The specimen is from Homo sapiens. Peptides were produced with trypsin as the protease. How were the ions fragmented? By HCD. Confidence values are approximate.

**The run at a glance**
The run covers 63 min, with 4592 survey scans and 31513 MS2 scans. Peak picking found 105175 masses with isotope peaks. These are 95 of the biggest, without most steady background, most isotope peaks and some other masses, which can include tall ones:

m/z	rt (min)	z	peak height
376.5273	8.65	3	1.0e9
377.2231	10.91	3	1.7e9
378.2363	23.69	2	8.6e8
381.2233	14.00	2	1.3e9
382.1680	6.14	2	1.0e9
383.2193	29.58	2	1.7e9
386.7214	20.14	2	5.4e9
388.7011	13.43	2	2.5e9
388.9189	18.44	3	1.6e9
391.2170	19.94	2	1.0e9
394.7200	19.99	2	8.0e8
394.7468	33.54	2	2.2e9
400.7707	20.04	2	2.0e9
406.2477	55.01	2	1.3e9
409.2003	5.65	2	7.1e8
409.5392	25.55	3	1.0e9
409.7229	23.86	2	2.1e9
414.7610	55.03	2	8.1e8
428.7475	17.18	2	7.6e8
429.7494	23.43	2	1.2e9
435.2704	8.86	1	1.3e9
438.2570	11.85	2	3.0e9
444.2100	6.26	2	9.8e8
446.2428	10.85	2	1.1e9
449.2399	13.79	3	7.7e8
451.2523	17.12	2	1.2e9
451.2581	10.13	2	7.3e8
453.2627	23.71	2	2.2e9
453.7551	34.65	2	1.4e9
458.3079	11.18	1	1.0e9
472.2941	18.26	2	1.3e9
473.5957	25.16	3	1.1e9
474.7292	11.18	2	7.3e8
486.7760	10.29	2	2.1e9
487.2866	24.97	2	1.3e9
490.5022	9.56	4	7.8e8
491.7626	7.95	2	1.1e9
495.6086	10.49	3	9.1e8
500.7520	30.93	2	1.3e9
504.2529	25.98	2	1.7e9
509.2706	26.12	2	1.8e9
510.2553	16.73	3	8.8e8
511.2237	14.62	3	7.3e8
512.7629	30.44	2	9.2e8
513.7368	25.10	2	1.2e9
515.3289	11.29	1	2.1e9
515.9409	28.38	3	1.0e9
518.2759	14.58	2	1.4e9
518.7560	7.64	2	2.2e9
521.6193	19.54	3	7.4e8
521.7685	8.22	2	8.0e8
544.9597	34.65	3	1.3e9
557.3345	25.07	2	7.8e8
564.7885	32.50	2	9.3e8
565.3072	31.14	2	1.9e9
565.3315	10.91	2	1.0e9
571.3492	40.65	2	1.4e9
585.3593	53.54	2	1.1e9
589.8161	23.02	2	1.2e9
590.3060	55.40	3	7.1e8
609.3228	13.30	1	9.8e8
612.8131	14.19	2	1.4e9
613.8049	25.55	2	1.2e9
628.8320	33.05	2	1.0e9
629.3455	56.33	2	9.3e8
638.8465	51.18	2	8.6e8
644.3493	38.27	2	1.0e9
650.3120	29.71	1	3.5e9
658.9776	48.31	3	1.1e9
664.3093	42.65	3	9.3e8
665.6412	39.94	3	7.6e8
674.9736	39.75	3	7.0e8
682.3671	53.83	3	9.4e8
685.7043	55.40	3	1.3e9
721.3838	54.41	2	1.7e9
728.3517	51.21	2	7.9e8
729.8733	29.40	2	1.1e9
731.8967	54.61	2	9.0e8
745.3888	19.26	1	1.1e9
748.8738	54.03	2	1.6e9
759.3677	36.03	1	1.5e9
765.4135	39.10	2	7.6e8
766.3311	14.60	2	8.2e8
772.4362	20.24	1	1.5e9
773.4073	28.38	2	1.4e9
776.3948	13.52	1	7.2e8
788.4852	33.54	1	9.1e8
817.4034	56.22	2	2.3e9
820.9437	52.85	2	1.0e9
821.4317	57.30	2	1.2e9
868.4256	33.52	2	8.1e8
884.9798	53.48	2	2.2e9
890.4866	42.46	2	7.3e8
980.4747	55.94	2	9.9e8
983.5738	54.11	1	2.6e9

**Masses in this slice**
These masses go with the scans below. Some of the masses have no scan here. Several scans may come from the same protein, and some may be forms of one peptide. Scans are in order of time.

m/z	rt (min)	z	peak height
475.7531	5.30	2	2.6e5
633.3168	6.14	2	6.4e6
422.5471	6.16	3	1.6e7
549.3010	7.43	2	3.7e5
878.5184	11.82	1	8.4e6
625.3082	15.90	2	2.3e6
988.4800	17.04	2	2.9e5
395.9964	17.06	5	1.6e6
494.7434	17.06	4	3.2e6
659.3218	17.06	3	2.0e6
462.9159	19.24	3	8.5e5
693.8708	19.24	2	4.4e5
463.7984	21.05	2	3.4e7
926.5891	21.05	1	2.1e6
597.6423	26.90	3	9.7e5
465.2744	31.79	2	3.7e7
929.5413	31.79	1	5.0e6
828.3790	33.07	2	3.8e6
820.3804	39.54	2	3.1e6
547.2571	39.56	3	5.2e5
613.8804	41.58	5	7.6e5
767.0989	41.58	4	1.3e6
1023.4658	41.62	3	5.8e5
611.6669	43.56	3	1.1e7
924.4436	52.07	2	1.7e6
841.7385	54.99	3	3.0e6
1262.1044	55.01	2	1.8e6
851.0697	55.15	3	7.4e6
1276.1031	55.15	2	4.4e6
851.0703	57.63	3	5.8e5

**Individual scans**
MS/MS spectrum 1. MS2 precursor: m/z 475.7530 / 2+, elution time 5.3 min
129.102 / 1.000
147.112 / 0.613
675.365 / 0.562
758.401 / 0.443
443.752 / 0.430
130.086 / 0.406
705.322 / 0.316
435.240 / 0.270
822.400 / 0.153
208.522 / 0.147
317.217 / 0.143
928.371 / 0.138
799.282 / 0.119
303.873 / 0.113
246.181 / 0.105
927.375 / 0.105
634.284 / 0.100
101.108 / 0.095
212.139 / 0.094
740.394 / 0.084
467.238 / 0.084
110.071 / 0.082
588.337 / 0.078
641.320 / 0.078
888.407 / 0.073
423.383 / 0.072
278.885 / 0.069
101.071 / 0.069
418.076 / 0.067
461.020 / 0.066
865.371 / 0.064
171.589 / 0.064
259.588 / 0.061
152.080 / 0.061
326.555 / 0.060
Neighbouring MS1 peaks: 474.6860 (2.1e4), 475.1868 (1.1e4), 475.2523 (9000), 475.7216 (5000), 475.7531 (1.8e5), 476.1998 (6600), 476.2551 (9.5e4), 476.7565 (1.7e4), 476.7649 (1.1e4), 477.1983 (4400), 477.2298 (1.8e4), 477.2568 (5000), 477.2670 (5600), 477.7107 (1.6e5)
What each peak is: 147.112: y_1; 246.181: y_2; 317.217: y_3; 588.337: y_6; 675.365: y_7; 822.400: y_8; 634.284: b_6; 705.322: b_7; 129.102: y_1-H2O; 130.086: y_1-NH3; 758.401: y_8-CH4SO; 212.139: b_2-CH4SO; 641.320: b_7-CH4SO; 740.394: b_8-CH4SO; 101.108: a_1; 443.752: parent-CH4SO(2+); 467.238: parent-NH3(2+)
Candidate: KM[+15.9949]SAAEAVK, 99%
Source protein: Desmoplakin (DSP, P15924)

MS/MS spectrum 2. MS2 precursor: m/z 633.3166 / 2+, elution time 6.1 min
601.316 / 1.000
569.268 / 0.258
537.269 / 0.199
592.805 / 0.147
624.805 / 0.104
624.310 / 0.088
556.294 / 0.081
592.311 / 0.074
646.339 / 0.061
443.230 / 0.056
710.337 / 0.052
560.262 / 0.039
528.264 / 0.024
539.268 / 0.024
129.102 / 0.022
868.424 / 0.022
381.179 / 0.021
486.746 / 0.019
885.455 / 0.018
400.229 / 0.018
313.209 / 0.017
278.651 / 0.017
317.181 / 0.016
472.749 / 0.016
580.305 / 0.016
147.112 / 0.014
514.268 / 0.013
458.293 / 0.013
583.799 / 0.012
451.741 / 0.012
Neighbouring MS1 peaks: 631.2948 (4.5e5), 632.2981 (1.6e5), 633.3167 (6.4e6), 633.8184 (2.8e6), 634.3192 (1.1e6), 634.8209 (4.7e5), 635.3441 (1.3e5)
What each peak is: 147.112: y_1; 381.179: y_3; 710.337: y_6; 313.209: b_2; 556.294: b_4; 885.455: b_7; 443.230: b_7(2+); 486.746: b_8(2+); 560.262: b_9(2+); 129.102: y_1-H2O; 317.181: y_3-CH4SO; 646.339: y_6-CH4SO; 539.268: b_4-NH3; 868.424: b_7-NH3; 601.316: parent-CH4SO(2+); 624.310: parent-H2O(2+); 624.805: parent-NH3(2+)
Candidate: RRQDSLESM[+15.9949]K, 99%
Source protein: Desmoplakin (DSP, P15924)

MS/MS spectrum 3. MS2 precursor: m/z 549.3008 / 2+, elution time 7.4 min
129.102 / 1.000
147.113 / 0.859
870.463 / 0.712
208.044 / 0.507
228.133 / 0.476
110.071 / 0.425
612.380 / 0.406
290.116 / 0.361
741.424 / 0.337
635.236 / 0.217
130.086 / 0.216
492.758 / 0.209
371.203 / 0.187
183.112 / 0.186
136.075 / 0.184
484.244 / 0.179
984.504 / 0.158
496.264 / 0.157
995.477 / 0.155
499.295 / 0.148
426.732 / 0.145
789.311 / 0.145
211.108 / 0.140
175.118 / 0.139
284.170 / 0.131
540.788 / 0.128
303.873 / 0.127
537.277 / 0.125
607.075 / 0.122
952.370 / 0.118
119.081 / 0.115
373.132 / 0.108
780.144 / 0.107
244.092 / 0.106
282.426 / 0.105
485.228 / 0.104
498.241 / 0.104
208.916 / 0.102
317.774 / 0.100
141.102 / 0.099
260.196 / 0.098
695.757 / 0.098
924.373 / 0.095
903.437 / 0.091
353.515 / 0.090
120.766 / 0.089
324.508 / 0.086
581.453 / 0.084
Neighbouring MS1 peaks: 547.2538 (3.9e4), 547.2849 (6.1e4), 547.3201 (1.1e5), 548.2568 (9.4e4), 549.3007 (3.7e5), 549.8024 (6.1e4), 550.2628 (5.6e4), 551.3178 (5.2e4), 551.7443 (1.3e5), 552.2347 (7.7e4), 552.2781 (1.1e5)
What each peak is: 147.113: y_1; 284.170: y_2; 371.203: y_3; 499.295: y_4; 612.380: y_5; 741.424: y_6; 870.463: y_7; 984.504: y_8; 492.758: y_8(2+); 228.133: b_2; 129.102: y_1-H2O; 130.086: y_1-NH3; 426.732: y_7-H2O(2+); 484.244: y_8-NH3(2+); 211.108: b_2-NH3; 540.788: parent-NH3(2+); 244.092: NE internal; 373.132: NEE internal; 110.071: imm H
Candidate: LNEELKSHK, 99%
Source protein: Early endosome antigen 1 (EEA1, Q15075)

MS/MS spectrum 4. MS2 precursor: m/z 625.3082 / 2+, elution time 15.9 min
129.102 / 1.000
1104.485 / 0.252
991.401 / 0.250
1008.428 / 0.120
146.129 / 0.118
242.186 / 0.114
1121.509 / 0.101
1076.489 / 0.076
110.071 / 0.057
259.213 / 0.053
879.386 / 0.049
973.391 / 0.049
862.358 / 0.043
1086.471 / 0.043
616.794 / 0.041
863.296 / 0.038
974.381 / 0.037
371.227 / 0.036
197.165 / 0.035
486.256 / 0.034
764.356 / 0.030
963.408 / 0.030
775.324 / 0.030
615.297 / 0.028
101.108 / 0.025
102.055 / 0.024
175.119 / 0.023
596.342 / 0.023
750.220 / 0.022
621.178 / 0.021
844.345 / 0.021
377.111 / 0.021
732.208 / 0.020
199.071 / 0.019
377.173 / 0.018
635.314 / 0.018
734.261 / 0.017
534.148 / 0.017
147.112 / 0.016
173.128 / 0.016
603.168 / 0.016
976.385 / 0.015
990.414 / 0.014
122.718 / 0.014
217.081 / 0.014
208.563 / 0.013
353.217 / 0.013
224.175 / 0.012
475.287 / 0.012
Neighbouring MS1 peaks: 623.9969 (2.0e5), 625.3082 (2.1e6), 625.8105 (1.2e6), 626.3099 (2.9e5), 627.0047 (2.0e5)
What each peak is: 175.119: y_1; 879.386: y_7; 1008.428: y_8; 1121.509: y_9; 242.186: b_2; 371.227: b_3; 862.358: y_7-NH3; 990.414: y_8-H2O; 991.401: y_8-NH3; 1104.485: y_9-NH3; 224.175: b_2-H2O; 353.217: b_3-H2O; 101.108: a_1; 616.794: parent-NH3(2+); 102.055: imm E
Candidate: KLEEELEGM[+15.9949]R, 85%
Source protein: Desmoplakin (DSP, P15924)

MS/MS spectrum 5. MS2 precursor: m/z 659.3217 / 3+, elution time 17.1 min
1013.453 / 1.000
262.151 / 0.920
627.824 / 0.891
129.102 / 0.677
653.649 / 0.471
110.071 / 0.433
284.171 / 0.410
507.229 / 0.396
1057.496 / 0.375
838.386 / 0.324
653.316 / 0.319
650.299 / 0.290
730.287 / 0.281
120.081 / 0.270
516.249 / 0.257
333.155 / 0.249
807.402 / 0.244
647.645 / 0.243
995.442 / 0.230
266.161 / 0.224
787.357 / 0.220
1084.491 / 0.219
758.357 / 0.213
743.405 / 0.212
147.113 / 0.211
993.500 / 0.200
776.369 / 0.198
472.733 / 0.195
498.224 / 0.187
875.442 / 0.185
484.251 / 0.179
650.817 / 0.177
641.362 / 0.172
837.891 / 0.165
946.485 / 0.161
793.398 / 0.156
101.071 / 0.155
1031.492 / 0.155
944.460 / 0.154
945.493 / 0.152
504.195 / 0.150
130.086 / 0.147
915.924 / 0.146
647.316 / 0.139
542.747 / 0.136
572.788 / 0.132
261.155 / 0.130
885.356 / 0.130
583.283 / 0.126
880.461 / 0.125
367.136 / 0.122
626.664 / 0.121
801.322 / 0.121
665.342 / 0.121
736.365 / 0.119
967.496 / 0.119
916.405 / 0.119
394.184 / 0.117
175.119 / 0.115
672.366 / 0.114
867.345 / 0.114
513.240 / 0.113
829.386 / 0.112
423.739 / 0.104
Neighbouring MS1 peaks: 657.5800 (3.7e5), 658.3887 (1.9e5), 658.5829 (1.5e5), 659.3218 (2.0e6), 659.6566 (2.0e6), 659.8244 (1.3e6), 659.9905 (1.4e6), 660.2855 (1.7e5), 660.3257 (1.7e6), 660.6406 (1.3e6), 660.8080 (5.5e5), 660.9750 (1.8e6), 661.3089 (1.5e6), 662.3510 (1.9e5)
What each peak is: 147.113: y_1; 284.171: y_2; 513.240: y_4; 650.299: y_5; 787.357: y_6; 394.184: y_6(2+); 916.405: y_7; 1013.453: y_8; 507.229: y_8(2+); 1084.491: y_9; 542.747: y_9(2+); 758.357: y_13(2+); 333.155: b_3; 665.342: b_6; 793.398: b_7; 129.102: y_1-H2O; 130.086: y_1-NH3; 266.161: y_2-H2O; 995.442: y_8-H2O; 498.224: y_8-H2O(2+); 583.283: y_10-H2O(2+); 776.369: b_7-NH3; 875.442: b_8-NH3; 945.493: b_9-H2O; 946.485: b_9-NH3; 837.891: b_15-H2O(2+); 838.386: b_15-NH3(2+); 101.071: a_1; 653.316: parent-H2O(3+); 653.649: parent-NH3(3+); 367.136: HND internal; 504.195: HHND internal; 730.287: PEHHND internal; 110.071: imm H; 120.081: imm F
Candidate: QGFKGFQVAPEHHNDHK, 99%
Source protein: Cytoplasmic aconitate hydratase (ACO1, P21399)
Probable second peptide in the scan: SSLSHAM[+15.9949]VIDSR [z=2] - 175.119: y_1; 262.151: y_2; 736.365: y_6; 807.402: y_7; 829.386: b_8; 944.460: y_8; 1031.492: y_9; 1057.496: b_10

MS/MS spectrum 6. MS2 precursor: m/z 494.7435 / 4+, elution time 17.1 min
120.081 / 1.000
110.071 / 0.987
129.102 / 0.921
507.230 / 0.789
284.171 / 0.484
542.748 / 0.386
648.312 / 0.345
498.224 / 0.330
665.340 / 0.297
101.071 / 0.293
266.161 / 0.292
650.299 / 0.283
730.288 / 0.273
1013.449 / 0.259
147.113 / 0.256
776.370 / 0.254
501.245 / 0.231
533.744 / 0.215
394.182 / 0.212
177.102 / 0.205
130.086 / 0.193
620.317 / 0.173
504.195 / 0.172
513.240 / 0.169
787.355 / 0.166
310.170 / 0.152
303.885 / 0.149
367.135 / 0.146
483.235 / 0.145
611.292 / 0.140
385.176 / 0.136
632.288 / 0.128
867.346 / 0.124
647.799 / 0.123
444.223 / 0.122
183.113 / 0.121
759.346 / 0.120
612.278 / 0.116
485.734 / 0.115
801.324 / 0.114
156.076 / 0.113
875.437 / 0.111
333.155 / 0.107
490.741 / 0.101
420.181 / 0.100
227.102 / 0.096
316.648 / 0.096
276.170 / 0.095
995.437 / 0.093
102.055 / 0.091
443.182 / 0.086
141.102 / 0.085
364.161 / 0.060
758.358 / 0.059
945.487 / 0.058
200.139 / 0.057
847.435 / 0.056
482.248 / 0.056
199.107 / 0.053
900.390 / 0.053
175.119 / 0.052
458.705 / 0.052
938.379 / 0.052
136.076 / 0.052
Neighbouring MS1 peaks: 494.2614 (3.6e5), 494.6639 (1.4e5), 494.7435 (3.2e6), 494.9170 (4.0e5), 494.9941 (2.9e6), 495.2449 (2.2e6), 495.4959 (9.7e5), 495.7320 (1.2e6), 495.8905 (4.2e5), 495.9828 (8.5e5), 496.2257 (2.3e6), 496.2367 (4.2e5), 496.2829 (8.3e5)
The same neutral mass as scan 5, in a different charge state and at about the same time. Recurring here: scan 5's y_4, y_5, y_6, y_6(2+), y_8, y_8(2+), y_9(2+) and y_13(2+).
What each peak is: 147.113: y_1; 284.171: y_2; 513.240: y_4; 650.299: y_5; 787.355: y_6; 394.182: y_6(2+); 458.705: y_7(2+); 1013.449: y_8; 507.230: y_8(2+); 542.748: y_9(2+); 758.358: y_13(2+); 333.155: b_3; 665.340: b_6; 129.102: y_1-H2O; 130.086: y_1-NH3; 266.161: y_2-H2O; 632.288: y_5-H2O; 316.648: y_5-H2O(2+); 385.176: y_6-H2O(2+); 995.437: y_8-H2O; 498.224: y_8-H2O(2+); 533.744: y_9-H2O(2+); 647.799: y_11-NH3(2+); 444.223: b_4-NH3; 501.245: b_5-NH3; 648.312: b_6-NH3; 776.370: b_7-NH3; 875.437: b_8-NH3; 945.487: b_9-H2O; 101.071: a_1; 199.107: PE-CO internal; 227.102: PE internal; 276.170: FK internal; 364.161: PEH internal; 367.135: HND internal; 504.195: HHND internal; 730.288: PEHHND internal; 102.055: imm E; 110.071: imm H; 120.081: imm F
Candidate: QGFKGFQVAPEHHNDHK, 99%
Source protein: Cytoplasmic aconitate hydratase (ACO1, P21399)

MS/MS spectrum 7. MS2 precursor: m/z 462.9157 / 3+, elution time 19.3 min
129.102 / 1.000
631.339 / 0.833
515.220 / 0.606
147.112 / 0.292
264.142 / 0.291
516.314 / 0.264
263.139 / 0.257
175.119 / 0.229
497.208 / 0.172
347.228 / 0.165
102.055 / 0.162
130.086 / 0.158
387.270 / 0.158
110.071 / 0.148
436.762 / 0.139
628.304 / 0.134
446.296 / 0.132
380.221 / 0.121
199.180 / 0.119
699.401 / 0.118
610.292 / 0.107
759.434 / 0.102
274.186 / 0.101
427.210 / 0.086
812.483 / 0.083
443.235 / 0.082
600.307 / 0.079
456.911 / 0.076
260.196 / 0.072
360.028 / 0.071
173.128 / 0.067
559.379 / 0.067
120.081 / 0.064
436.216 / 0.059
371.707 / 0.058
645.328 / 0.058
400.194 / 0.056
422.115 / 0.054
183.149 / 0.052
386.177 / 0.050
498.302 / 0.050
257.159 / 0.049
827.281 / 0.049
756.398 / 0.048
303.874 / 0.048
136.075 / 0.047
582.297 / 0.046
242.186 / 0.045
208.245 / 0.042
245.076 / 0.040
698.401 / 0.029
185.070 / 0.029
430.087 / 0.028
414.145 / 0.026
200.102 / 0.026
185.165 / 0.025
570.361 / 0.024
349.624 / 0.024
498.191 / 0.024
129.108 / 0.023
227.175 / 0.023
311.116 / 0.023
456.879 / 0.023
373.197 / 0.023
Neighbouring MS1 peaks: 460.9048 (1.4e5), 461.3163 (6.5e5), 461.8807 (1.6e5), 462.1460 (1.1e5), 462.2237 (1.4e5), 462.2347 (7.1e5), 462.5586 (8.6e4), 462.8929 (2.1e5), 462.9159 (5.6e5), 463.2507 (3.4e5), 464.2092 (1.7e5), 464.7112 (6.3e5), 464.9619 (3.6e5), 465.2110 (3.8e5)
What each peak is: 175.119: y_1; 274.186: y_2; 387.270: y_3; 516.314: y_4; 631.339: y_5; 759.434: y_6; 380.221: y_6(2+); 436.762: y_7(2+); 400.194: b_3; 515.220: b_4; 628.304: b_5; 756.398: b_6; 436.216: b_7(2+); 257.159: y_2-NH3; 498.302: y_4-H2O; 371.707: y_6-NH3(2+); 497.208: b_4-H2O; 498.191: b_4-NH3; 610.292: b_5-H2O; 427.210: b_7-H2O(2+); 102.055: a_1; 600.307: a_5; 456.911: parent-H2O(3+); 242.186: LK internal; 245.076: DE internal; 386.177: NRD internal
Candidate: ENRDLKDEIVR, 99%
Source protein: Desmoplakin (DSP, P15924)

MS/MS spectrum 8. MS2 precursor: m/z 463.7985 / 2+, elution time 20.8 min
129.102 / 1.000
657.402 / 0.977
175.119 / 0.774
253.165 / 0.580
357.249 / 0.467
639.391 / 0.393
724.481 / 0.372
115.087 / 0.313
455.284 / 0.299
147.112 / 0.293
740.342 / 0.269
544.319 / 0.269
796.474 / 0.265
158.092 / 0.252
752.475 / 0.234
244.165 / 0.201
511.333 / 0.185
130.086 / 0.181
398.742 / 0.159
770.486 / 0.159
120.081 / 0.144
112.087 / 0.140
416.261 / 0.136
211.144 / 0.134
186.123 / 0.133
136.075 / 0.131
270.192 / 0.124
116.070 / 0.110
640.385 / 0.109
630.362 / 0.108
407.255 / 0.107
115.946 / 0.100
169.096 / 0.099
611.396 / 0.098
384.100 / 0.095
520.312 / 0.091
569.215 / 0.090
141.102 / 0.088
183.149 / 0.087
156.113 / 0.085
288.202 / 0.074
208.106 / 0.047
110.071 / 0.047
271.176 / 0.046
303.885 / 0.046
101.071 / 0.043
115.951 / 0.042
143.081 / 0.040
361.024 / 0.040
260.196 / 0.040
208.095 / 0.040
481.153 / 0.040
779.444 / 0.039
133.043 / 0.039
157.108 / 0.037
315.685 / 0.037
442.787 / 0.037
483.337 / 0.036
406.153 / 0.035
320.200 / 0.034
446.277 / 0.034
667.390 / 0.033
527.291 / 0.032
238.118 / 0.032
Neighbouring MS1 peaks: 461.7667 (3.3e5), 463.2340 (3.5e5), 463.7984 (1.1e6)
What each peak is: 175.119: y_1; 288.202: y_2; 416.261: y_3; 544.319: y_4; 657.402: y_5; 407.255: y_6(2+); 270.192: b_2; 511.333: b_4; 639.391: b_5; 320.200: b_5(2+); 752.475: b_6; 157.108: y_1-H2O; 158.092: y_1-NH3; 271.176: y_2-NH3; 527.291: y_4-NH3; 796.474: y_6-NH3; 398.742: y_6-NH3(2+); 253.165: b_2-NH3; 483.337: a_4; 611.396: a_5; 724.481: a_6; 455.284: parent-NH3(2+); 101.071: imm Q; 112.087: imm R-NH3
Candidate: LRLQQLR, 90%
Source protein: NADH dehydrogenase [ubiquinone] 1 beta subcomplex subunit 6 (NDUFB6, O95139) (or a close relative)

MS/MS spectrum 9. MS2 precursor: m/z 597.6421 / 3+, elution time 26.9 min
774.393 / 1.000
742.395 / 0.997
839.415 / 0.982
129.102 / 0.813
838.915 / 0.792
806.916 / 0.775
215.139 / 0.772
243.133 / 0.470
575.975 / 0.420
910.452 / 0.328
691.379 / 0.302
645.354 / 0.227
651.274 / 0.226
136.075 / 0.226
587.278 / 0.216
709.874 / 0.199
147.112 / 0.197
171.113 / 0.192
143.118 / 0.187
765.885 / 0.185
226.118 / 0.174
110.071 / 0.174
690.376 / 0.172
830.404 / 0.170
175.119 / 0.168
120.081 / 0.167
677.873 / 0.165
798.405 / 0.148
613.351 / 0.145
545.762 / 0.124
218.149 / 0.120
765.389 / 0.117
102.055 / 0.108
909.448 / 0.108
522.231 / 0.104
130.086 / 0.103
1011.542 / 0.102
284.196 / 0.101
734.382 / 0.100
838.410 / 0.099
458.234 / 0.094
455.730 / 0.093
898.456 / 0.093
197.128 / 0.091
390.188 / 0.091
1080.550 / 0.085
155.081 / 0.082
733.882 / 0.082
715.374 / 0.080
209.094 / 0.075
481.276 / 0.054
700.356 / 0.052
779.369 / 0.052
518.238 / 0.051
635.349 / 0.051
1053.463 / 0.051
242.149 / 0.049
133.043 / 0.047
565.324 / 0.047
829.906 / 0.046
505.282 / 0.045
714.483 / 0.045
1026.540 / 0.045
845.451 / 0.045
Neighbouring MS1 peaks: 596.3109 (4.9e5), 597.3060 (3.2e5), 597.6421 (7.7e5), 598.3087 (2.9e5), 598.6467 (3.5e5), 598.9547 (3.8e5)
What each peak is: 175.119: y_1; 522.231: y_4; 651.274: y_5; 779.369: y_6; 390.188: y_6(2+); 645.354: y_10(2+); 709.874: y_11(2+); 774.393: y_12(2+); 838.915: y_13(2+); 243.133: b_2; 898.456: b_7; 1011.542: b_8; 458.234: y_4-CH4SO; 587.278: y_5-CH4SO; 715.374: y_6-CH4SO; 613.351: y_10-CH4SO(2+); 677.873: y_11-CH4SO(2+); 742.395: y_12-CH4SO(2+); 765.389: y_12-H2O(2+); 765.885: y_12-NH3(2+); 806.916: y_13-CH4SO(2+); 829.906: y_13-H2O(2+); 830.404: y_13-NH3(2+); 215.139: a_2; 575.975: parent-CH4SO(3+); 102.055: imm E; 839.415: y_13(2+) isotope
Candidate: LEEELRQLKEEM[+15.9949]AR as its M+1 isotope, 99%
Source protein: Peripherin (PRPH, P41219)

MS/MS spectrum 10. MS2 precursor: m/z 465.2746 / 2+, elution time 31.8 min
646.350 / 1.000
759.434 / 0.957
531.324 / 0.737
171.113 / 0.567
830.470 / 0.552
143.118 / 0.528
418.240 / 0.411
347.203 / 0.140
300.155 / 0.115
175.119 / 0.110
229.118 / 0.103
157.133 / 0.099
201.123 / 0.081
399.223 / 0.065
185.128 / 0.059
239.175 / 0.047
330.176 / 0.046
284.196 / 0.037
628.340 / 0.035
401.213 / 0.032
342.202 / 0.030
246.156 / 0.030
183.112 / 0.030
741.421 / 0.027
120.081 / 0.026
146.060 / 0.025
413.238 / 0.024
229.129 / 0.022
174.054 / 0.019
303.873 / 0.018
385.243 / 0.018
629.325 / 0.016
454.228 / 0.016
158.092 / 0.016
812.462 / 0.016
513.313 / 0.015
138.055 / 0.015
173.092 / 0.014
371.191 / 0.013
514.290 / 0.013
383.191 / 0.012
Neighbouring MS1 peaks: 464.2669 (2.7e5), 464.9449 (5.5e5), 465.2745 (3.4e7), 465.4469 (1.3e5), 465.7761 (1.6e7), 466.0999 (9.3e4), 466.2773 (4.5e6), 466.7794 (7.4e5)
What each peak is: 175.119: y_1; 246.156: y_2; 347.203: y_3; 418.240: y_4; 531.324: y_5; 646.350: y_6; 759.434: y_7; 830.470: y_8; 171.113: b_2; 284.196: b_3; 399.223: b_4; 158.092: y_1-NH3; 229.129: y_2-NH3; 330.176: y_3-NH3; 401.213: y_4-NH3; 513.313: y_5-H2O; 628.340: y_6-H2O; 629.325: y_6-NH3; 741.421: y_7-H2O; 812.462: y_8-H2O; 143.118: a_2; 157.133: AL-CO internal; 173.092: AT internal; 185.128: AL internal; 201.123: LD-CO internal; 229.118: LD internal; 300.155: ALD internal; 342.202: LDL internal; 413.238: ALDL internal
Candidate: VALDLATAR, 99%
Source protein: Collagen alpha-1(XXVIII) chain (COL28A1, Q2UY09)

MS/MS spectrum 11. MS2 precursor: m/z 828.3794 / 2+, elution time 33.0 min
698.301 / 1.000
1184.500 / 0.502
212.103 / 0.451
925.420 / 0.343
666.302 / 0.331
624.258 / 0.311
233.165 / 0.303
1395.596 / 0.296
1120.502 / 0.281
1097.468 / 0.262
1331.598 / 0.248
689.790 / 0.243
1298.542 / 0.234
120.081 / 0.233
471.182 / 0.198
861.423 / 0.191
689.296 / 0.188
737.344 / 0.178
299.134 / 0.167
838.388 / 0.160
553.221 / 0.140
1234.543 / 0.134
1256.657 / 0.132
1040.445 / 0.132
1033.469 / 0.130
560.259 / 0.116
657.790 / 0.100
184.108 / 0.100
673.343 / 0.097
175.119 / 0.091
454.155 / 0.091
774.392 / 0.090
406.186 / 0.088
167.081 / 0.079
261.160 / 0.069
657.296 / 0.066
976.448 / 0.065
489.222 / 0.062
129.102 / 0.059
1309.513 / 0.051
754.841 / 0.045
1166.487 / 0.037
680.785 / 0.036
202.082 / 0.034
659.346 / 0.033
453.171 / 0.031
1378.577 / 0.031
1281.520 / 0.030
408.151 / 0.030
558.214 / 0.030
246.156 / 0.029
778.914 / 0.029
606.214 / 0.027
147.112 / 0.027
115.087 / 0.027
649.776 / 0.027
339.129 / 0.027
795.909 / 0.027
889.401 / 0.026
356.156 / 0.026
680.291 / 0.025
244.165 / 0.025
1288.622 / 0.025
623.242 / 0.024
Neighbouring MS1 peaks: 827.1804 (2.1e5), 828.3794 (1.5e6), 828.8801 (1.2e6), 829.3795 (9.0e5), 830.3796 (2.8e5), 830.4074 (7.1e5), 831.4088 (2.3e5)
What each peak is: 175.119: y_1; 246.156: y_2; 406.186: y_3; 553.221: y_4; 624.258: y_5; 737.344: y_6; 838.388: y_7; 925.420: y_8; 1040.445: y_9; 1097.468: y_10; 1184.500: y_11; 1298.542: y_12; 649.776: y_12(2+); 1395.596: y_13; 698.301: y_13(2+); 754.841: y_14(2+); 261.160: b_2; 489.222: y_4-CH4SO; 560.259: y_5-CH4SO; 673.343: y_6-CH4SO; 774.392: y_7-CH4SO; 861.423: y_8-CH4SO; 976.448: y_9-CH4SO; 1033.469: y_10-CH4SO; 1120.502: y_11-CH4SO; 1166.487: y_11-H2O; 1234.543: y_12-CH4SO; 1281.520: y_12-NH3; 1331.598: y_13-CH4SO; 1378.577: y_13-NH3; 666.302: y_13-CH4SO(2+); 689.296: y_13-H2O(2+); 689.790: y_13-NH3(2+); 233.165: a_2; 184.108: PN-CO internal; 202.082: NS internal; 212.103: PN internal; 299.134: PNS internal; 356.156: PNSG internal; 471.182: PNSGD internal; 558.214: PNSGDS internal; 120.081: imm F
Candidate: FLPNSGDSTLAM[+15.9949]C[+57.0215]AR, 99%
Source protein: DDB1- and CUL4-associated factor 8 (DCAF8, Q5TAQ9)

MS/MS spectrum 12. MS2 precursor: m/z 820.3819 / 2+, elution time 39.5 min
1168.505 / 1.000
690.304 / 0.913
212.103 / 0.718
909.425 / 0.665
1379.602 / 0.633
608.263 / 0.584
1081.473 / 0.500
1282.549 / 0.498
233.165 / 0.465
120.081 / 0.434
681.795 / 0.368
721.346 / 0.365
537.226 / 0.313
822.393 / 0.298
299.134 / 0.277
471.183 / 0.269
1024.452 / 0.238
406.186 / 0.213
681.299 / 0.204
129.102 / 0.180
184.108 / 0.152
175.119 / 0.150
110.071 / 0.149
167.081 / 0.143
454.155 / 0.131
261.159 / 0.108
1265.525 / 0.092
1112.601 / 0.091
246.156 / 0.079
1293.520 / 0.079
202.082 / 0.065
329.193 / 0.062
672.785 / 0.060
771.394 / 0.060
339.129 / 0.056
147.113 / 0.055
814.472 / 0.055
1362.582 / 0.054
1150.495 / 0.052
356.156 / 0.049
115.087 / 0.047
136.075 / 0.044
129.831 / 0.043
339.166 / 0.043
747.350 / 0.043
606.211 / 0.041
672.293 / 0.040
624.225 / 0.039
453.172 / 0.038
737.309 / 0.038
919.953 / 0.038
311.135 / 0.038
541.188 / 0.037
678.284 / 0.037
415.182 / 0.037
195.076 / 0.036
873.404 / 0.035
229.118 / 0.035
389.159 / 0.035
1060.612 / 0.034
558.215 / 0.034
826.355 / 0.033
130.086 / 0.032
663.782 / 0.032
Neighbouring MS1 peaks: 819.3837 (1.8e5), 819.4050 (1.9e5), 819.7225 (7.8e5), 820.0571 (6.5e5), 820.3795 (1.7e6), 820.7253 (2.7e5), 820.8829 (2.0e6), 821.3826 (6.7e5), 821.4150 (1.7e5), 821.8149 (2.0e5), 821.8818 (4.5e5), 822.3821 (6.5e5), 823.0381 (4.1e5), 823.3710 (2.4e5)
Compared with scan 11, this peptide measures about 16.00 Da lighter. The peaks in common include scan 11's b_2, y_1, y_2 and y_3. Moved by the same mass: scan 11's y_4 to 537.226, y_5 to 608.263, y_6 to 721.346, y_7 to 822.393, y_8 to 909.425.
What each peak is: 175.119: y_1; 246.156: y_2; 406.186: y_3; 537.226: y_4; 608.263: y_5; 721.346: y_6; 822.393: y_7; 909.425: y_8; 1024.452: y_9; 1081.473: y_10; 1168.505: y_11; 1282.549: y_12; 1379.602: y_13; 690.304: y_13(2+); 261.159: b_2; 389.159: y_3-NH3; 1150.495: y_11-H2O; 1265.525: y_12-NH3; 1362.582: y_13-NH3; 681.299: y_13-H2O(2+); 681.795: y_13-NH3(2+); 233.165: a_2; 184.108: PN-CO internal; 202.082: NS internal; 212.103: PN internal; 299.134: PNS internal; 356.156: PNSG internal; 471.183: PNSGD internal; 558.215: PNSGDS internal; 120.081: imm F
Candidate: FLPNSGDSTLAMC[+57.0215]AR, 99%
Source protein: DDB1- and CUL4-associated factor 8 (DCAF8, Q5TAQ9)

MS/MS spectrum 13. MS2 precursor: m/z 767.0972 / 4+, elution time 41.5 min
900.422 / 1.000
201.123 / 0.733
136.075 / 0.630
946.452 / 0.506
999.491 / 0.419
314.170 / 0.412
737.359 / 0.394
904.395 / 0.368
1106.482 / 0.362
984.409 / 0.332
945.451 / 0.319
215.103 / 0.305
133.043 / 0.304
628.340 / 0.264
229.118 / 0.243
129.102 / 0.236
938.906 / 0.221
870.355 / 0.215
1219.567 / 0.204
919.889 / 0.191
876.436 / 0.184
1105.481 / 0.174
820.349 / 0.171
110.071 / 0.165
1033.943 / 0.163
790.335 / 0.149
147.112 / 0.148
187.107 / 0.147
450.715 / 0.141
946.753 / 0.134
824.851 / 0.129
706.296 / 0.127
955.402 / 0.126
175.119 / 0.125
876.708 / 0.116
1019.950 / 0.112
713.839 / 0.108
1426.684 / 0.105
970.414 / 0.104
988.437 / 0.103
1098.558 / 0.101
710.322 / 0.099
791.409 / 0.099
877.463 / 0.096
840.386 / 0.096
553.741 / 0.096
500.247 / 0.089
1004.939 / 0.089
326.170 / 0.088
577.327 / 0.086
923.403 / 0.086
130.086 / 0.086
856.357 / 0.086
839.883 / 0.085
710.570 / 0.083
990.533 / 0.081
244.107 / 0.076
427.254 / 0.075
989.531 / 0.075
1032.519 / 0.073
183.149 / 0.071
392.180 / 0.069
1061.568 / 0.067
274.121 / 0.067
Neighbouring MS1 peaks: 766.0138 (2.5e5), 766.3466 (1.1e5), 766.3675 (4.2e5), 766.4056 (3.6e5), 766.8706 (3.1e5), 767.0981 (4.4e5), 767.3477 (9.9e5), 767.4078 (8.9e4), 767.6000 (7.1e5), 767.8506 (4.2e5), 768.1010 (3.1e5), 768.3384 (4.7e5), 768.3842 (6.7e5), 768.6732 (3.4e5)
What each peak is: 147.112: y_1; 577.327: y_5; 737.359: y_6; 900.422: y_7; 450.715: y_7(2+); 999.491: y_8; 500.247: y_8(2+); 1098.558: y_9; 1426.684: y_12; 713.839: y_12(2+); 839.883: y_14(2+); 229.118: b_2; 326.170: b_3; 820.349: b_14(2+); 904.395: b_16(2+); 984.409: b_17(2+); 1033.943: b_18(2+); 129.102: y_1-H2O; 130.086: y_1-NH3; 201.123: a_2; 110.071: imm H; 133.043: imm C(cam); 136.075: imm Y; 840.386: y_14(2+) isotope
Candidate: DLPIHAC[+57.0215]SYC[+57.0215]GIHDPAC[+57.0215]VVYC[+57.0215]NTSKK, 90%
Source protein: Regulator of nonsense transcripts 1 (UPF1, Q92900)
Probable second peptide in the scan: DVVIC[+57.0215]PDASLEDAK [z=2] - 215.103: b_2; 314.170: b_3; 427.254: b_4; 945.451: y_9; 1105.481: y_10

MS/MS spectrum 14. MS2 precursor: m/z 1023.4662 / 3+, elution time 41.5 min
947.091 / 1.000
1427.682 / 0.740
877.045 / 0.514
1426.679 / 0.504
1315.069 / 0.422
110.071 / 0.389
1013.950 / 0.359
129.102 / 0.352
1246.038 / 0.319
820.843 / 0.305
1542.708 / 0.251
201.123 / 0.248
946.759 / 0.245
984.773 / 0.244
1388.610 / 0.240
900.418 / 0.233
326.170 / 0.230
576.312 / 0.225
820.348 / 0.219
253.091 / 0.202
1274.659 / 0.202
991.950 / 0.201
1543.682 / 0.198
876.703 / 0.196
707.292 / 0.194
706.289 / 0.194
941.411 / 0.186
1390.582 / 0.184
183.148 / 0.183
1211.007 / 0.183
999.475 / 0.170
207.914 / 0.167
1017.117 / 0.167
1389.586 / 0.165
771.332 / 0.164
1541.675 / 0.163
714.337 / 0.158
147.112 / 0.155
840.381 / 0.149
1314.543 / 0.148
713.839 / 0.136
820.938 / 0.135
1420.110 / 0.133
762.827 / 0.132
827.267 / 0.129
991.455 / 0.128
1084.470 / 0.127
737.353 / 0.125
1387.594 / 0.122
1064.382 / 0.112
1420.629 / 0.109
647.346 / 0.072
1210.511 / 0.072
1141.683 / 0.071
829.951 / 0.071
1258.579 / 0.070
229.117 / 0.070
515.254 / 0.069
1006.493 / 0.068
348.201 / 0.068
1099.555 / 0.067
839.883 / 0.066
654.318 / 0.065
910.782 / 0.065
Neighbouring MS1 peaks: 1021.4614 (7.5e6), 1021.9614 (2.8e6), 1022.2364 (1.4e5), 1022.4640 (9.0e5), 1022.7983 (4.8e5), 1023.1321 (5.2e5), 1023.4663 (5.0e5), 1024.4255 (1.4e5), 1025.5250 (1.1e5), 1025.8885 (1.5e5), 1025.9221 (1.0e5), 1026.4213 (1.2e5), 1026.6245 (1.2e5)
What each peak is: 147.112: y_1; 737.353: y_6; 900.418: y_7; 999.475: y_8; 1258.579: y_10; 1426.679: y_12; 713.839: y_12(2+); 1541.675: y_13; 839.883: y_14(2+); 229.117: b_2; 326.170: b_3; 576.312: b_5; 647.346: b_6; 1387.594: b_12; 762.827: b_13(2+); 820.348: b_14(2+); 129.102: y_1-H2O; 201.123: a_2; 348.201: PIH internal; 110.071: imm H; 714.337: y_12(2+) isotope; 820.843: b_14(2+) isotope; 840.381: y_14(2+) isotope; 1427.682: y_12 isotope
Candidate: DLPIHAC[+57.0215]SYC[+57.0215]GIHDPAC[+57.0215]VVYC[+57.0215]NTSKK as its M+3 isotope, 90%
Source protein: Regulator of nonsense transcripts 1 (UPF1, Q92900)

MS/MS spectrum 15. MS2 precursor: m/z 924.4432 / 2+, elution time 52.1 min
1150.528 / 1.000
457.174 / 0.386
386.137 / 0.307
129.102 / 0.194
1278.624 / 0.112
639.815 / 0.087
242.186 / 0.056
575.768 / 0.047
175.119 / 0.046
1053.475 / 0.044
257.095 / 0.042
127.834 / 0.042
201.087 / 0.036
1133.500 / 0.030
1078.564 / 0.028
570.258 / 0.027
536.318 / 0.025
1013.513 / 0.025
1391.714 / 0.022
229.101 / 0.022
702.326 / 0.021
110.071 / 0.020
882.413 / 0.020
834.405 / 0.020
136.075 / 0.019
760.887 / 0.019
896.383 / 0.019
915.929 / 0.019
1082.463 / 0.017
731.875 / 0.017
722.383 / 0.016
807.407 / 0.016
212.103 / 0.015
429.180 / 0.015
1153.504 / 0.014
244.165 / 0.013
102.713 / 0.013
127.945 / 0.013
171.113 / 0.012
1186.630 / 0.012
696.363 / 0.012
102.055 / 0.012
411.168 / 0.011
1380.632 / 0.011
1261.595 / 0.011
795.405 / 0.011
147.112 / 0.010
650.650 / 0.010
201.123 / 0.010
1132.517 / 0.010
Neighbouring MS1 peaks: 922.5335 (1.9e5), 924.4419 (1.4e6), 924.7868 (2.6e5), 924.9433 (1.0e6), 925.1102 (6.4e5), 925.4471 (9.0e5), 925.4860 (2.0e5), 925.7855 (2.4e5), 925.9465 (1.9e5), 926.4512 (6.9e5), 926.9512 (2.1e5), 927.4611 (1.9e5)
What each peak is: 175.119: y_1; 536.318: y_4; 722.383: y_6; 882.413: y_7; 1053.475: y_9; 1150.528: y_10; 575.768: y_10(2+); 1278.624: y_11; 639.815: y_11(2+); 1391.714: y_12; 696.363: y_12(2+); 731.875: y_13(2+); 257.095: b_2; 386.137: b_3; 457.174: b_4; 570.258: b_5; 795.405: b_7; 1132.517: y_10-H2O; 1133.500: y_10-NH3; 1261.595: y_11-NH3; 229.101: a_2; 429.180: a_4; 915.929: parent-NH3(2+); 201.087: EA internal; 242.186: LK internal; 102.055: imm E; 136.075: imm Y
Candidate: C[+39.9949]LEALKPGNC[+57.0215]GEYVVR, 75%
Source protein: Collagen alpha-1(XXVIII) chain (COL28A1, Q2UY09), if the peptide is right

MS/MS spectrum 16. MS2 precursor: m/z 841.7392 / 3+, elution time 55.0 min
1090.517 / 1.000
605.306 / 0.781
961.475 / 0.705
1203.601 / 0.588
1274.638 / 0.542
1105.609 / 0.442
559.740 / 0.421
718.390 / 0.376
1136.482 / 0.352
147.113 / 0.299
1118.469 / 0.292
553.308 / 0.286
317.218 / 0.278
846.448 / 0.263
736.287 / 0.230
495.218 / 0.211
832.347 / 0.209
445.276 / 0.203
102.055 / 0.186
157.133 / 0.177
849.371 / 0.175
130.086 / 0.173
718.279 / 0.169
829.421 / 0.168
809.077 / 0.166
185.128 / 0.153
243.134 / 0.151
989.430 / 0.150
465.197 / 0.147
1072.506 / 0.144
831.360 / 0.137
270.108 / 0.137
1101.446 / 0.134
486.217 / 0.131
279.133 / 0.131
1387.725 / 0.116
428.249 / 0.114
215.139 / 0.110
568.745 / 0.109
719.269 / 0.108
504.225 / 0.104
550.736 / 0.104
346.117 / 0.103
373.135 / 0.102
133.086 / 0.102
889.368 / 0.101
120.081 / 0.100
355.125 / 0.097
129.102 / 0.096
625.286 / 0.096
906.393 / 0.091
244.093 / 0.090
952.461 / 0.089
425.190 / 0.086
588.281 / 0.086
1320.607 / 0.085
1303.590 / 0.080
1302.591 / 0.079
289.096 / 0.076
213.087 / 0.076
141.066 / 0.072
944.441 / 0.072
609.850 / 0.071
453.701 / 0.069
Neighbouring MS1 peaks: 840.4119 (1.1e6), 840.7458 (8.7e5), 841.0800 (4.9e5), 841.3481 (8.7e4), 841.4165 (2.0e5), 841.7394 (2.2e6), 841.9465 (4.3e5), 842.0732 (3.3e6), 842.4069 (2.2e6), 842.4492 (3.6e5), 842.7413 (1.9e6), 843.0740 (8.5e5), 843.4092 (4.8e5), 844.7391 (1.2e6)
What each peak is: 147.113: y_1; 317.218: y_3; 445.276: y_4; 605.306: y_5; 718.390: y_6; 846.448: y_7; 961.475: y_8; 1090.517: y_9; 1203.601: y_10; 1274.638: y_11; 1387.725: y_12; 736.287: b_6; 849.371: b_7; 906.393: b_8; 1136.482: b_10; 1320.607: b_12; 129.102: y_1-H2O; 130.086: y_1-NH3; 428.249: y_4-NH3; 588.281: y_5-NH3; 829.421: y_7-NH3; 944.441: y_8-NH3; 1072.506: y_9-H2O; 718.279: b_6-H2O; 831.360: b_7-H2O; 832.347: b_7-NH3; 889.368: b_8-NH3; 989.430: b_9-H2O; 1118.469: b_10-H2O; 1302.591: b_12-H2O; 157.133: IA-CO internal; 185.128: IA internal; 215.139: TL internal; 243.134: EI internal; 244.093: DQ internal; 289.096: C[+57.0215]Q internal; 346.117: C[+57.0215]QG internal; 355.125: EDQ-H2O internal; 373.135: EDQ internal; 486.217: IEDQ internal; 102.055: imm E; 1303.590: b_12-H2O isotope
Candidate: W[+3.9949]NTDNTLGTEIAIEDQIC[+57.0215]QGLK, 80%
Source protein: Non-selective voltage-gated ion channel VDAC2 (VDAC2, P45880), if the peptide is right

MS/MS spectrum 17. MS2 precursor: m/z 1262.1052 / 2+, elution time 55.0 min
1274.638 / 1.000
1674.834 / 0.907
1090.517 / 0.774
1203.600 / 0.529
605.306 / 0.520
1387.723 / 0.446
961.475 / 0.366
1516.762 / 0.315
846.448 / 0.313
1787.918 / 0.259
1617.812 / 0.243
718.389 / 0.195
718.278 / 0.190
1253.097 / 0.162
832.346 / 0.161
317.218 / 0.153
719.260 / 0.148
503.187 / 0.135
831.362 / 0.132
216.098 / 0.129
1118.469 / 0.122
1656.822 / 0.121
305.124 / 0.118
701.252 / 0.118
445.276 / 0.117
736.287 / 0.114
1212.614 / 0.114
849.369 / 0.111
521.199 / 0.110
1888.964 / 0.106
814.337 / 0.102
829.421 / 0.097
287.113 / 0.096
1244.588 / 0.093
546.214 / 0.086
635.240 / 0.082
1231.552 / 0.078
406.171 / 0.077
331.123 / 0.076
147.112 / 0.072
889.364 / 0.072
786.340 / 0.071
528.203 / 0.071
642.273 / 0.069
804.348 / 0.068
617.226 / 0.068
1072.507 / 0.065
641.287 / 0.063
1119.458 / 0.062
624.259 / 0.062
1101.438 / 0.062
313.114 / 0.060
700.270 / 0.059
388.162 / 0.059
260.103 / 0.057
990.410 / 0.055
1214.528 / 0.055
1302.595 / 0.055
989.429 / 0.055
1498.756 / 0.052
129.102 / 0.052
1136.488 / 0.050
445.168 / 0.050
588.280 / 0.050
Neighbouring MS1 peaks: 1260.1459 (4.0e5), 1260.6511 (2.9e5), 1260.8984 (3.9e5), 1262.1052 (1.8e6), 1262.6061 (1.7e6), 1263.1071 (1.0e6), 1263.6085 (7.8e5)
What each peak is: 147.112: y_1; 317.218: y_3; 445.276: y_4; 605.306: y_5; 718.389: y_6; 846.448: y_7; 961.475: y_8; 1090.517: y_9; 1203.600: y_10; 1274.638: y_11; 1387.723: y_12; 1516.762: y_13; 1617.812: y_14; 1674.834: y_15; 1787.918: y_16; 1888.964: y_17; 305.124: b_2; 406.171: b_3; 521.199: b_4; 635.240: b_5; 736.287: b_6; 849.369: b_7; 1136.488: b_10; 129.102: y_1-H2O; 588.280: y_5-NH3; 829.421: y_7-NH3; 1072.507: y_9-H2O; 1498.756: y_13-H2O; 1656.822: y_15-H2O; 287.113: b_2-H2O; 388.162: b_3-H2O; 503.187: b_4-H2O; 617.226: b_5-H2O; 718.278: b_6-H2O; 719.260: b_6-NH3; 831.362: b_7-H2O; 832.346: b_7-NH3; 889.364: b_8-NH3; 989.429: b_9-H2O; 990.410: b_9-NH3; 1118.469: b_10-H2O; 1119.458: b_10-NH3; 1231.552: b_11-H2O; 1302.595: b_12-H2O; 1253.097: parent-H2O(2+); 216.098: NT internal; 313.114: NTD-H2O internal; 331.123: NTD internal; 445.168: NTDN internal
Candidate: W[+3.9949]NTDNTLGTEIAIEDQIC[+57.0215]QGLK, 85%
Source protein: Non-selective voltage-gated ion channel VDAC2 (VDAC2, P45880)

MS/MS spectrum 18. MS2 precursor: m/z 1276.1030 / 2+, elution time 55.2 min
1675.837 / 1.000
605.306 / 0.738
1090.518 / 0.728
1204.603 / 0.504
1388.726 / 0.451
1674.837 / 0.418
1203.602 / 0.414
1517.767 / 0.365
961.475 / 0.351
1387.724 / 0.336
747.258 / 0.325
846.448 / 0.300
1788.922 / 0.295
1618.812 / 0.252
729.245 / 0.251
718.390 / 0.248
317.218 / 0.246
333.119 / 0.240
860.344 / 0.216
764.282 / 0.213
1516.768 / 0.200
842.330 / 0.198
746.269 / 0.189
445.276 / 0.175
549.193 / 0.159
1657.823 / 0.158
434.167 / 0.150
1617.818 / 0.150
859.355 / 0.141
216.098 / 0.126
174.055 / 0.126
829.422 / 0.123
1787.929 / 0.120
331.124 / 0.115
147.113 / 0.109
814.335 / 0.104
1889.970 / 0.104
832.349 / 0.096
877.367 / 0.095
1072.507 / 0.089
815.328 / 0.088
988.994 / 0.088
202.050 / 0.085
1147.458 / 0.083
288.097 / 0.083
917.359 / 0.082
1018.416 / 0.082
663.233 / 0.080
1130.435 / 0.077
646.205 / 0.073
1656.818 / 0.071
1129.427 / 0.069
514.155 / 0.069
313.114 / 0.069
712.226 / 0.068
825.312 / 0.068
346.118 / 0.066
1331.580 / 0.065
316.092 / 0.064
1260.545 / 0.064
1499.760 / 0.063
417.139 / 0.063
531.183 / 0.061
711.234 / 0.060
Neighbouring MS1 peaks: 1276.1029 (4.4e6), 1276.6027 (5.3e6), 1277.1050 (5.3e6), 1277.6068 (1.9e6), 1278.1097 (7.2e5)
Compared with scan 17, this peptide measures about 28.00 Da heavier. The peaks in common include scan 17's y_8, y_9, y_10, y_12, y_13, y_14, y_15 and y_16. Shifted by that mass: scan 17's b_2 to 333.119, b_3 to 434.167, b_4 to 549.193, b_5 to 663.233, b_6 to 764.282.
What each peak is: 147.113: y_1; 317.218: y_3; 445.276: y_4; 605.306: y_5; 718.390: y_6; 846.448: y_7; 961.475: y_8; 1090.518: y_9; 1203.602: y_10; 1387.724: y_12; 1516.768: y_13; 1617.818: y_14; 1674.837: y_15; 1787.929: y_16; 333.119: b_2; 434.167: b_3; 549.193: b_4; 663.233: b_5; 764.282: b_6; 877.367: b_7; 829.422: y_7-NH3; 1072.507: y_9-H2O; 1656.818: y_15-H2O; 316.092: b_2-NH3; 417.139: b_3-NH3; 531.183: b_4-H2O; 646.205: b_5-NH3; 746.269: b_6-H2O; 747.258: b_6-NH3; 859.355: b_7-H2O; 860.344: b_7-NH3; 917.359: b_8-NH3; 1018.416: b_9-NH3; 1147.458: b_10-NH3; 1260.545: b_11-NH3; 1331.580: b_12-NH3; 216.098: NT internal; 313.114: NTD-H2O internal; 331.124: NTD internal; 346.118: C[+57.0215]QG internal; 1204.603: y_10 isotope; 1388.726: y_12 isotope; 1517.767: y_13 isotope; 1618.812: y_14 isotope
Candidate: W[+31.9898]NTDNTLGTEIAIEDQIC[+57.0215]QGLK, 90%
Source protein: Non-selective voltage-gated ion channel VDAC2 (VDAC2, P45880)

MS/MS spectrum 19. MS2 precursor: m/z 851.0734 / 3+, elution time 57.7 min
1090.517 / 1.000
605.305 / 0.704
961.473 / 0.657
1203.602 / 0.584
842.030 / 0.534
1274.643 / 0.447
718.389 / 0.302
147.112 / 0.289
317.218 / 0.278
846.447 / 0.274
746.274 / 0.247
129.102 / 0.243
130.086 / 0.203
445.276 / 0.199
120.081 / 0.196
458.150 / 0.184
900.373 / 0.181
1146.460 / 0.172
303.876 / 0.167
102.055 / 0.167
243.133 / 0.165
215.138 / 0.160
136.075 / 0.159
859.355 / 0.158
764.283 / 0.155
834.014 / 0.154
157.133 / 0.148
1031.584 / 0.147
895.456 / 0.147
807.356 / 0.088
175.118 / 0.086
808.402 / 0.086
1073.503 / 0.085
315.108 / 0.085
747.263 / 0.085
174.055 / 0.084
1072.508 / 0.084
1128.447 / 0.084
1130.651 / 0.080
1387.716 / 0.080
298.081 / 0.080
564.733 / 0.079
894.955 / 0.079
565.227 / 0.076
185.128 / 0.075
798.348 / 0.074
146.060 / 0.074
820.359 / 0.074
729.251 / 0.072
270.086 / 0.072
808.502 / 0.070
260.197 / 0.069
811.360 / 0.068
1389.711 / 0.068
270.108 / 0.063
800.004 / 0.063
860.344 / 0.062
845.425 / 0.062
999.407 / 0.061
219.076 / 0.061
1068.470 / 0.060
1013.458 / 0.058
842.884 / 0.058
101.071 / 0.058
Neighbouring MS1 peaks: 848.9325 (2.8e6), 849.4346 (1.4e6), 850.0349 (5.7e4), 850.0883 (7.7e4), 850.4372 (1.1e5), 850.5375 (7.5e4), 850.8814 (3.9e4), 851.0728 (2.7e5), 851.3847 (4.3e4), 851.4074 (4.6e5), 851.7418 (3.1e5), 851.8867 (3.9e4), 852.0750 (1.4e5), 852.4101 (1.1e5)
The same neutral mass as scan 18, at another charge, but 3 min later. Shared peaks include that scan's y_4, y_5, y_6, y_7, y_8, y_9, y_10 and y_12.
What each peak is: 147.112: y_1; 260.197: y_2; 317.218: y_3; 445.276: y_4; 605.305: y_5; 718.389: y_6; 846.447: y_7; 961.473: y_8; 1090.517: y_9; 1203.602: y_10; 1274.643: y_11; 1387.716: y_12; 764.283: b_6; 129.102: y_1-H2O; 130.086: y_1-NH3; 1072.508: y_9-H2O; 315.108: b_2-H2O; 746.274: b_6-H2O; 747.263: b_6-NH3; 859.355: b_7-H2O; 860.344: b_7-NH3; 1146.460: b_10-H2O; 157.133: IA-CO internal; 185.128: IA internal; 215.138: TL internal; 243.133: EI internal; 101.071: imm Q; 102.055: imm E; 1073.503: y_9-H2O isotope
Candidate: W[+31.9898]NTDNTLGTEIAIEDQIC[+57.0215]QGLK, 90%
Source protein: Non-selective voltage-gated ion channel VDAC2 (VDAC2, P45880)

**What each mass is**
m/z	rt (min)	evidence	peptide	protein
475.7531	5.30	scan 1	KM[+15.9949]SAAEAVK	DSP
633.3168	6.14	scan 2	RRQDSLESM[+15.9949]K	DSP
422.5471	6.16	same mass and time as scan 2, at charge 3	RRQDSLESM[+15.9949]K	DSP
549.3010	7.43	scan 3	LNEELKSHK	EEA1
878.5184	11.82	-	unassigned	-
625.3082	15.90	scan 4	KLEEELEGM[+15.9949]R	DSP
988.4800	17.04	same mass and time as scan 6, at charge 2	QGFKGFQVAPEHHNDHK	ACO1
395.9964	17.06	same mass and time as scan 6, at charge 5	QGFKGFQVAPEHHNDHK	ACO1
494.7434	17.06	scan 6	QGFKGFQVAPEHHNDHK	ACO1
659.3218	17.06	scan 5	QGFKGFQVAPEHHNDHK	ACO1
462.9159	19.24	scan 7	ENRDLKDEIVR	DSP
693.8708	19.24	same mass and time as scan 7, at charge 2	ENRDLKDEIVR	DSP
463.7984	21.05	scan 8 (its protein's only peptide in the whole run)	LRLQQLR	NDUFB6 (or a close relative) (rests on one peptide)
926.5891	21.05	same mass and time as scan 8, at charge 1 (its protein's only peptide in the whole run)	LRLQQLR	NDUFB6 (or a close relative) (rests on one peptide)
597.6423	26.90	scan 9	LEEELRQLKEEM[+15.9949]AR as its M+1 isotope	PRPH
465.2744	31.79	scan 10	VALDLATAR	COL28A1
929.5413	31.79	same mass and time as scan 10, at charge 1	VALDLATAR	COL28A1
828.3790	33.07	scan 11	FLPNSGDSTLAM[+15.9949]C[+57.0215]AR	DCAF8
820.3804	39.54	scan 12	FLPNSGDSTLAMC[+57.0215]AR	DCAF8
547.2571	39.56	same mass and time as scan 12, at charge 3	FLPNSGDSTLAMC[+57.0215]AR	DCAF8
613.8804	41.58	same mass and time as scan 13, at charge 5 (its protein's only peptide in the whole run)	DLPIHAC[+57.0215]SYC[+57.0215]GIHDPAC[+57.0215]VVYC[+57.0215]NTSKK	UPF1 (rests on one peptide)
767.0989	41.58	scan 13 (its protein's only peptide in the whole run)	DLPIHAC[+57.0215]SYC[+57.0215]GIHDPAC[+57.0215]VVYC[+57.0215]NTSKK	UPF1 (rests on one peptide)
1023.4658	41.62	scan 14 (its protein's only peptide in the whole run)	DLPIHAC[+57.0215]SYC[+57.0215]GIHDPAC[+57.0215]VVYC[+57.0215]NTSKK as its M+3 isotope	UPF1 (rests on one peptide)
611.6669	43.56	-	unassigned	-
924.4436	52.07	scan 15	C[+39.9949]LEALKPGNC[+57.0215]GEYVVR (uncertain)	COL28A1, if the peptide is right
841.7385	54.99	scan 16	W[+3.9949]NTDNTLGTEIAIEDQIC[+57.0215]QGLK (uncertain)	VDAC2, if the peptide is right
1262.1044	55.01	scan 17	W[+3.9949]NTDNTLGTEIAIEDQIC[+57.0215]QGLK	VDAC2
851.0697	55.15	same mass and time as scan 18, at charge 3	W[+31.9898]NTDNTLGTEIAIEDQIC[+57.0215]QGLK	VDAC2
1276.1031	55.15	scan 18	W[+31.9898]NTDNTLGTEIAIEDQIC[+57.0215]QGLK	VDAC2
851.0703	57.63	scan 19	W[+31.9898]NTDNTLGTEIAIEDQIC[+57.0215]QGLK	VDAC2

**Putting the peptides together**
- Scans 1, 2, 4 and 7: 4 peptides of Desmoplakin (DSP, P15924). These scans cover residues 907-916, 1245-1255, 1593-1602 and 2706-2714 of its 2871 residues.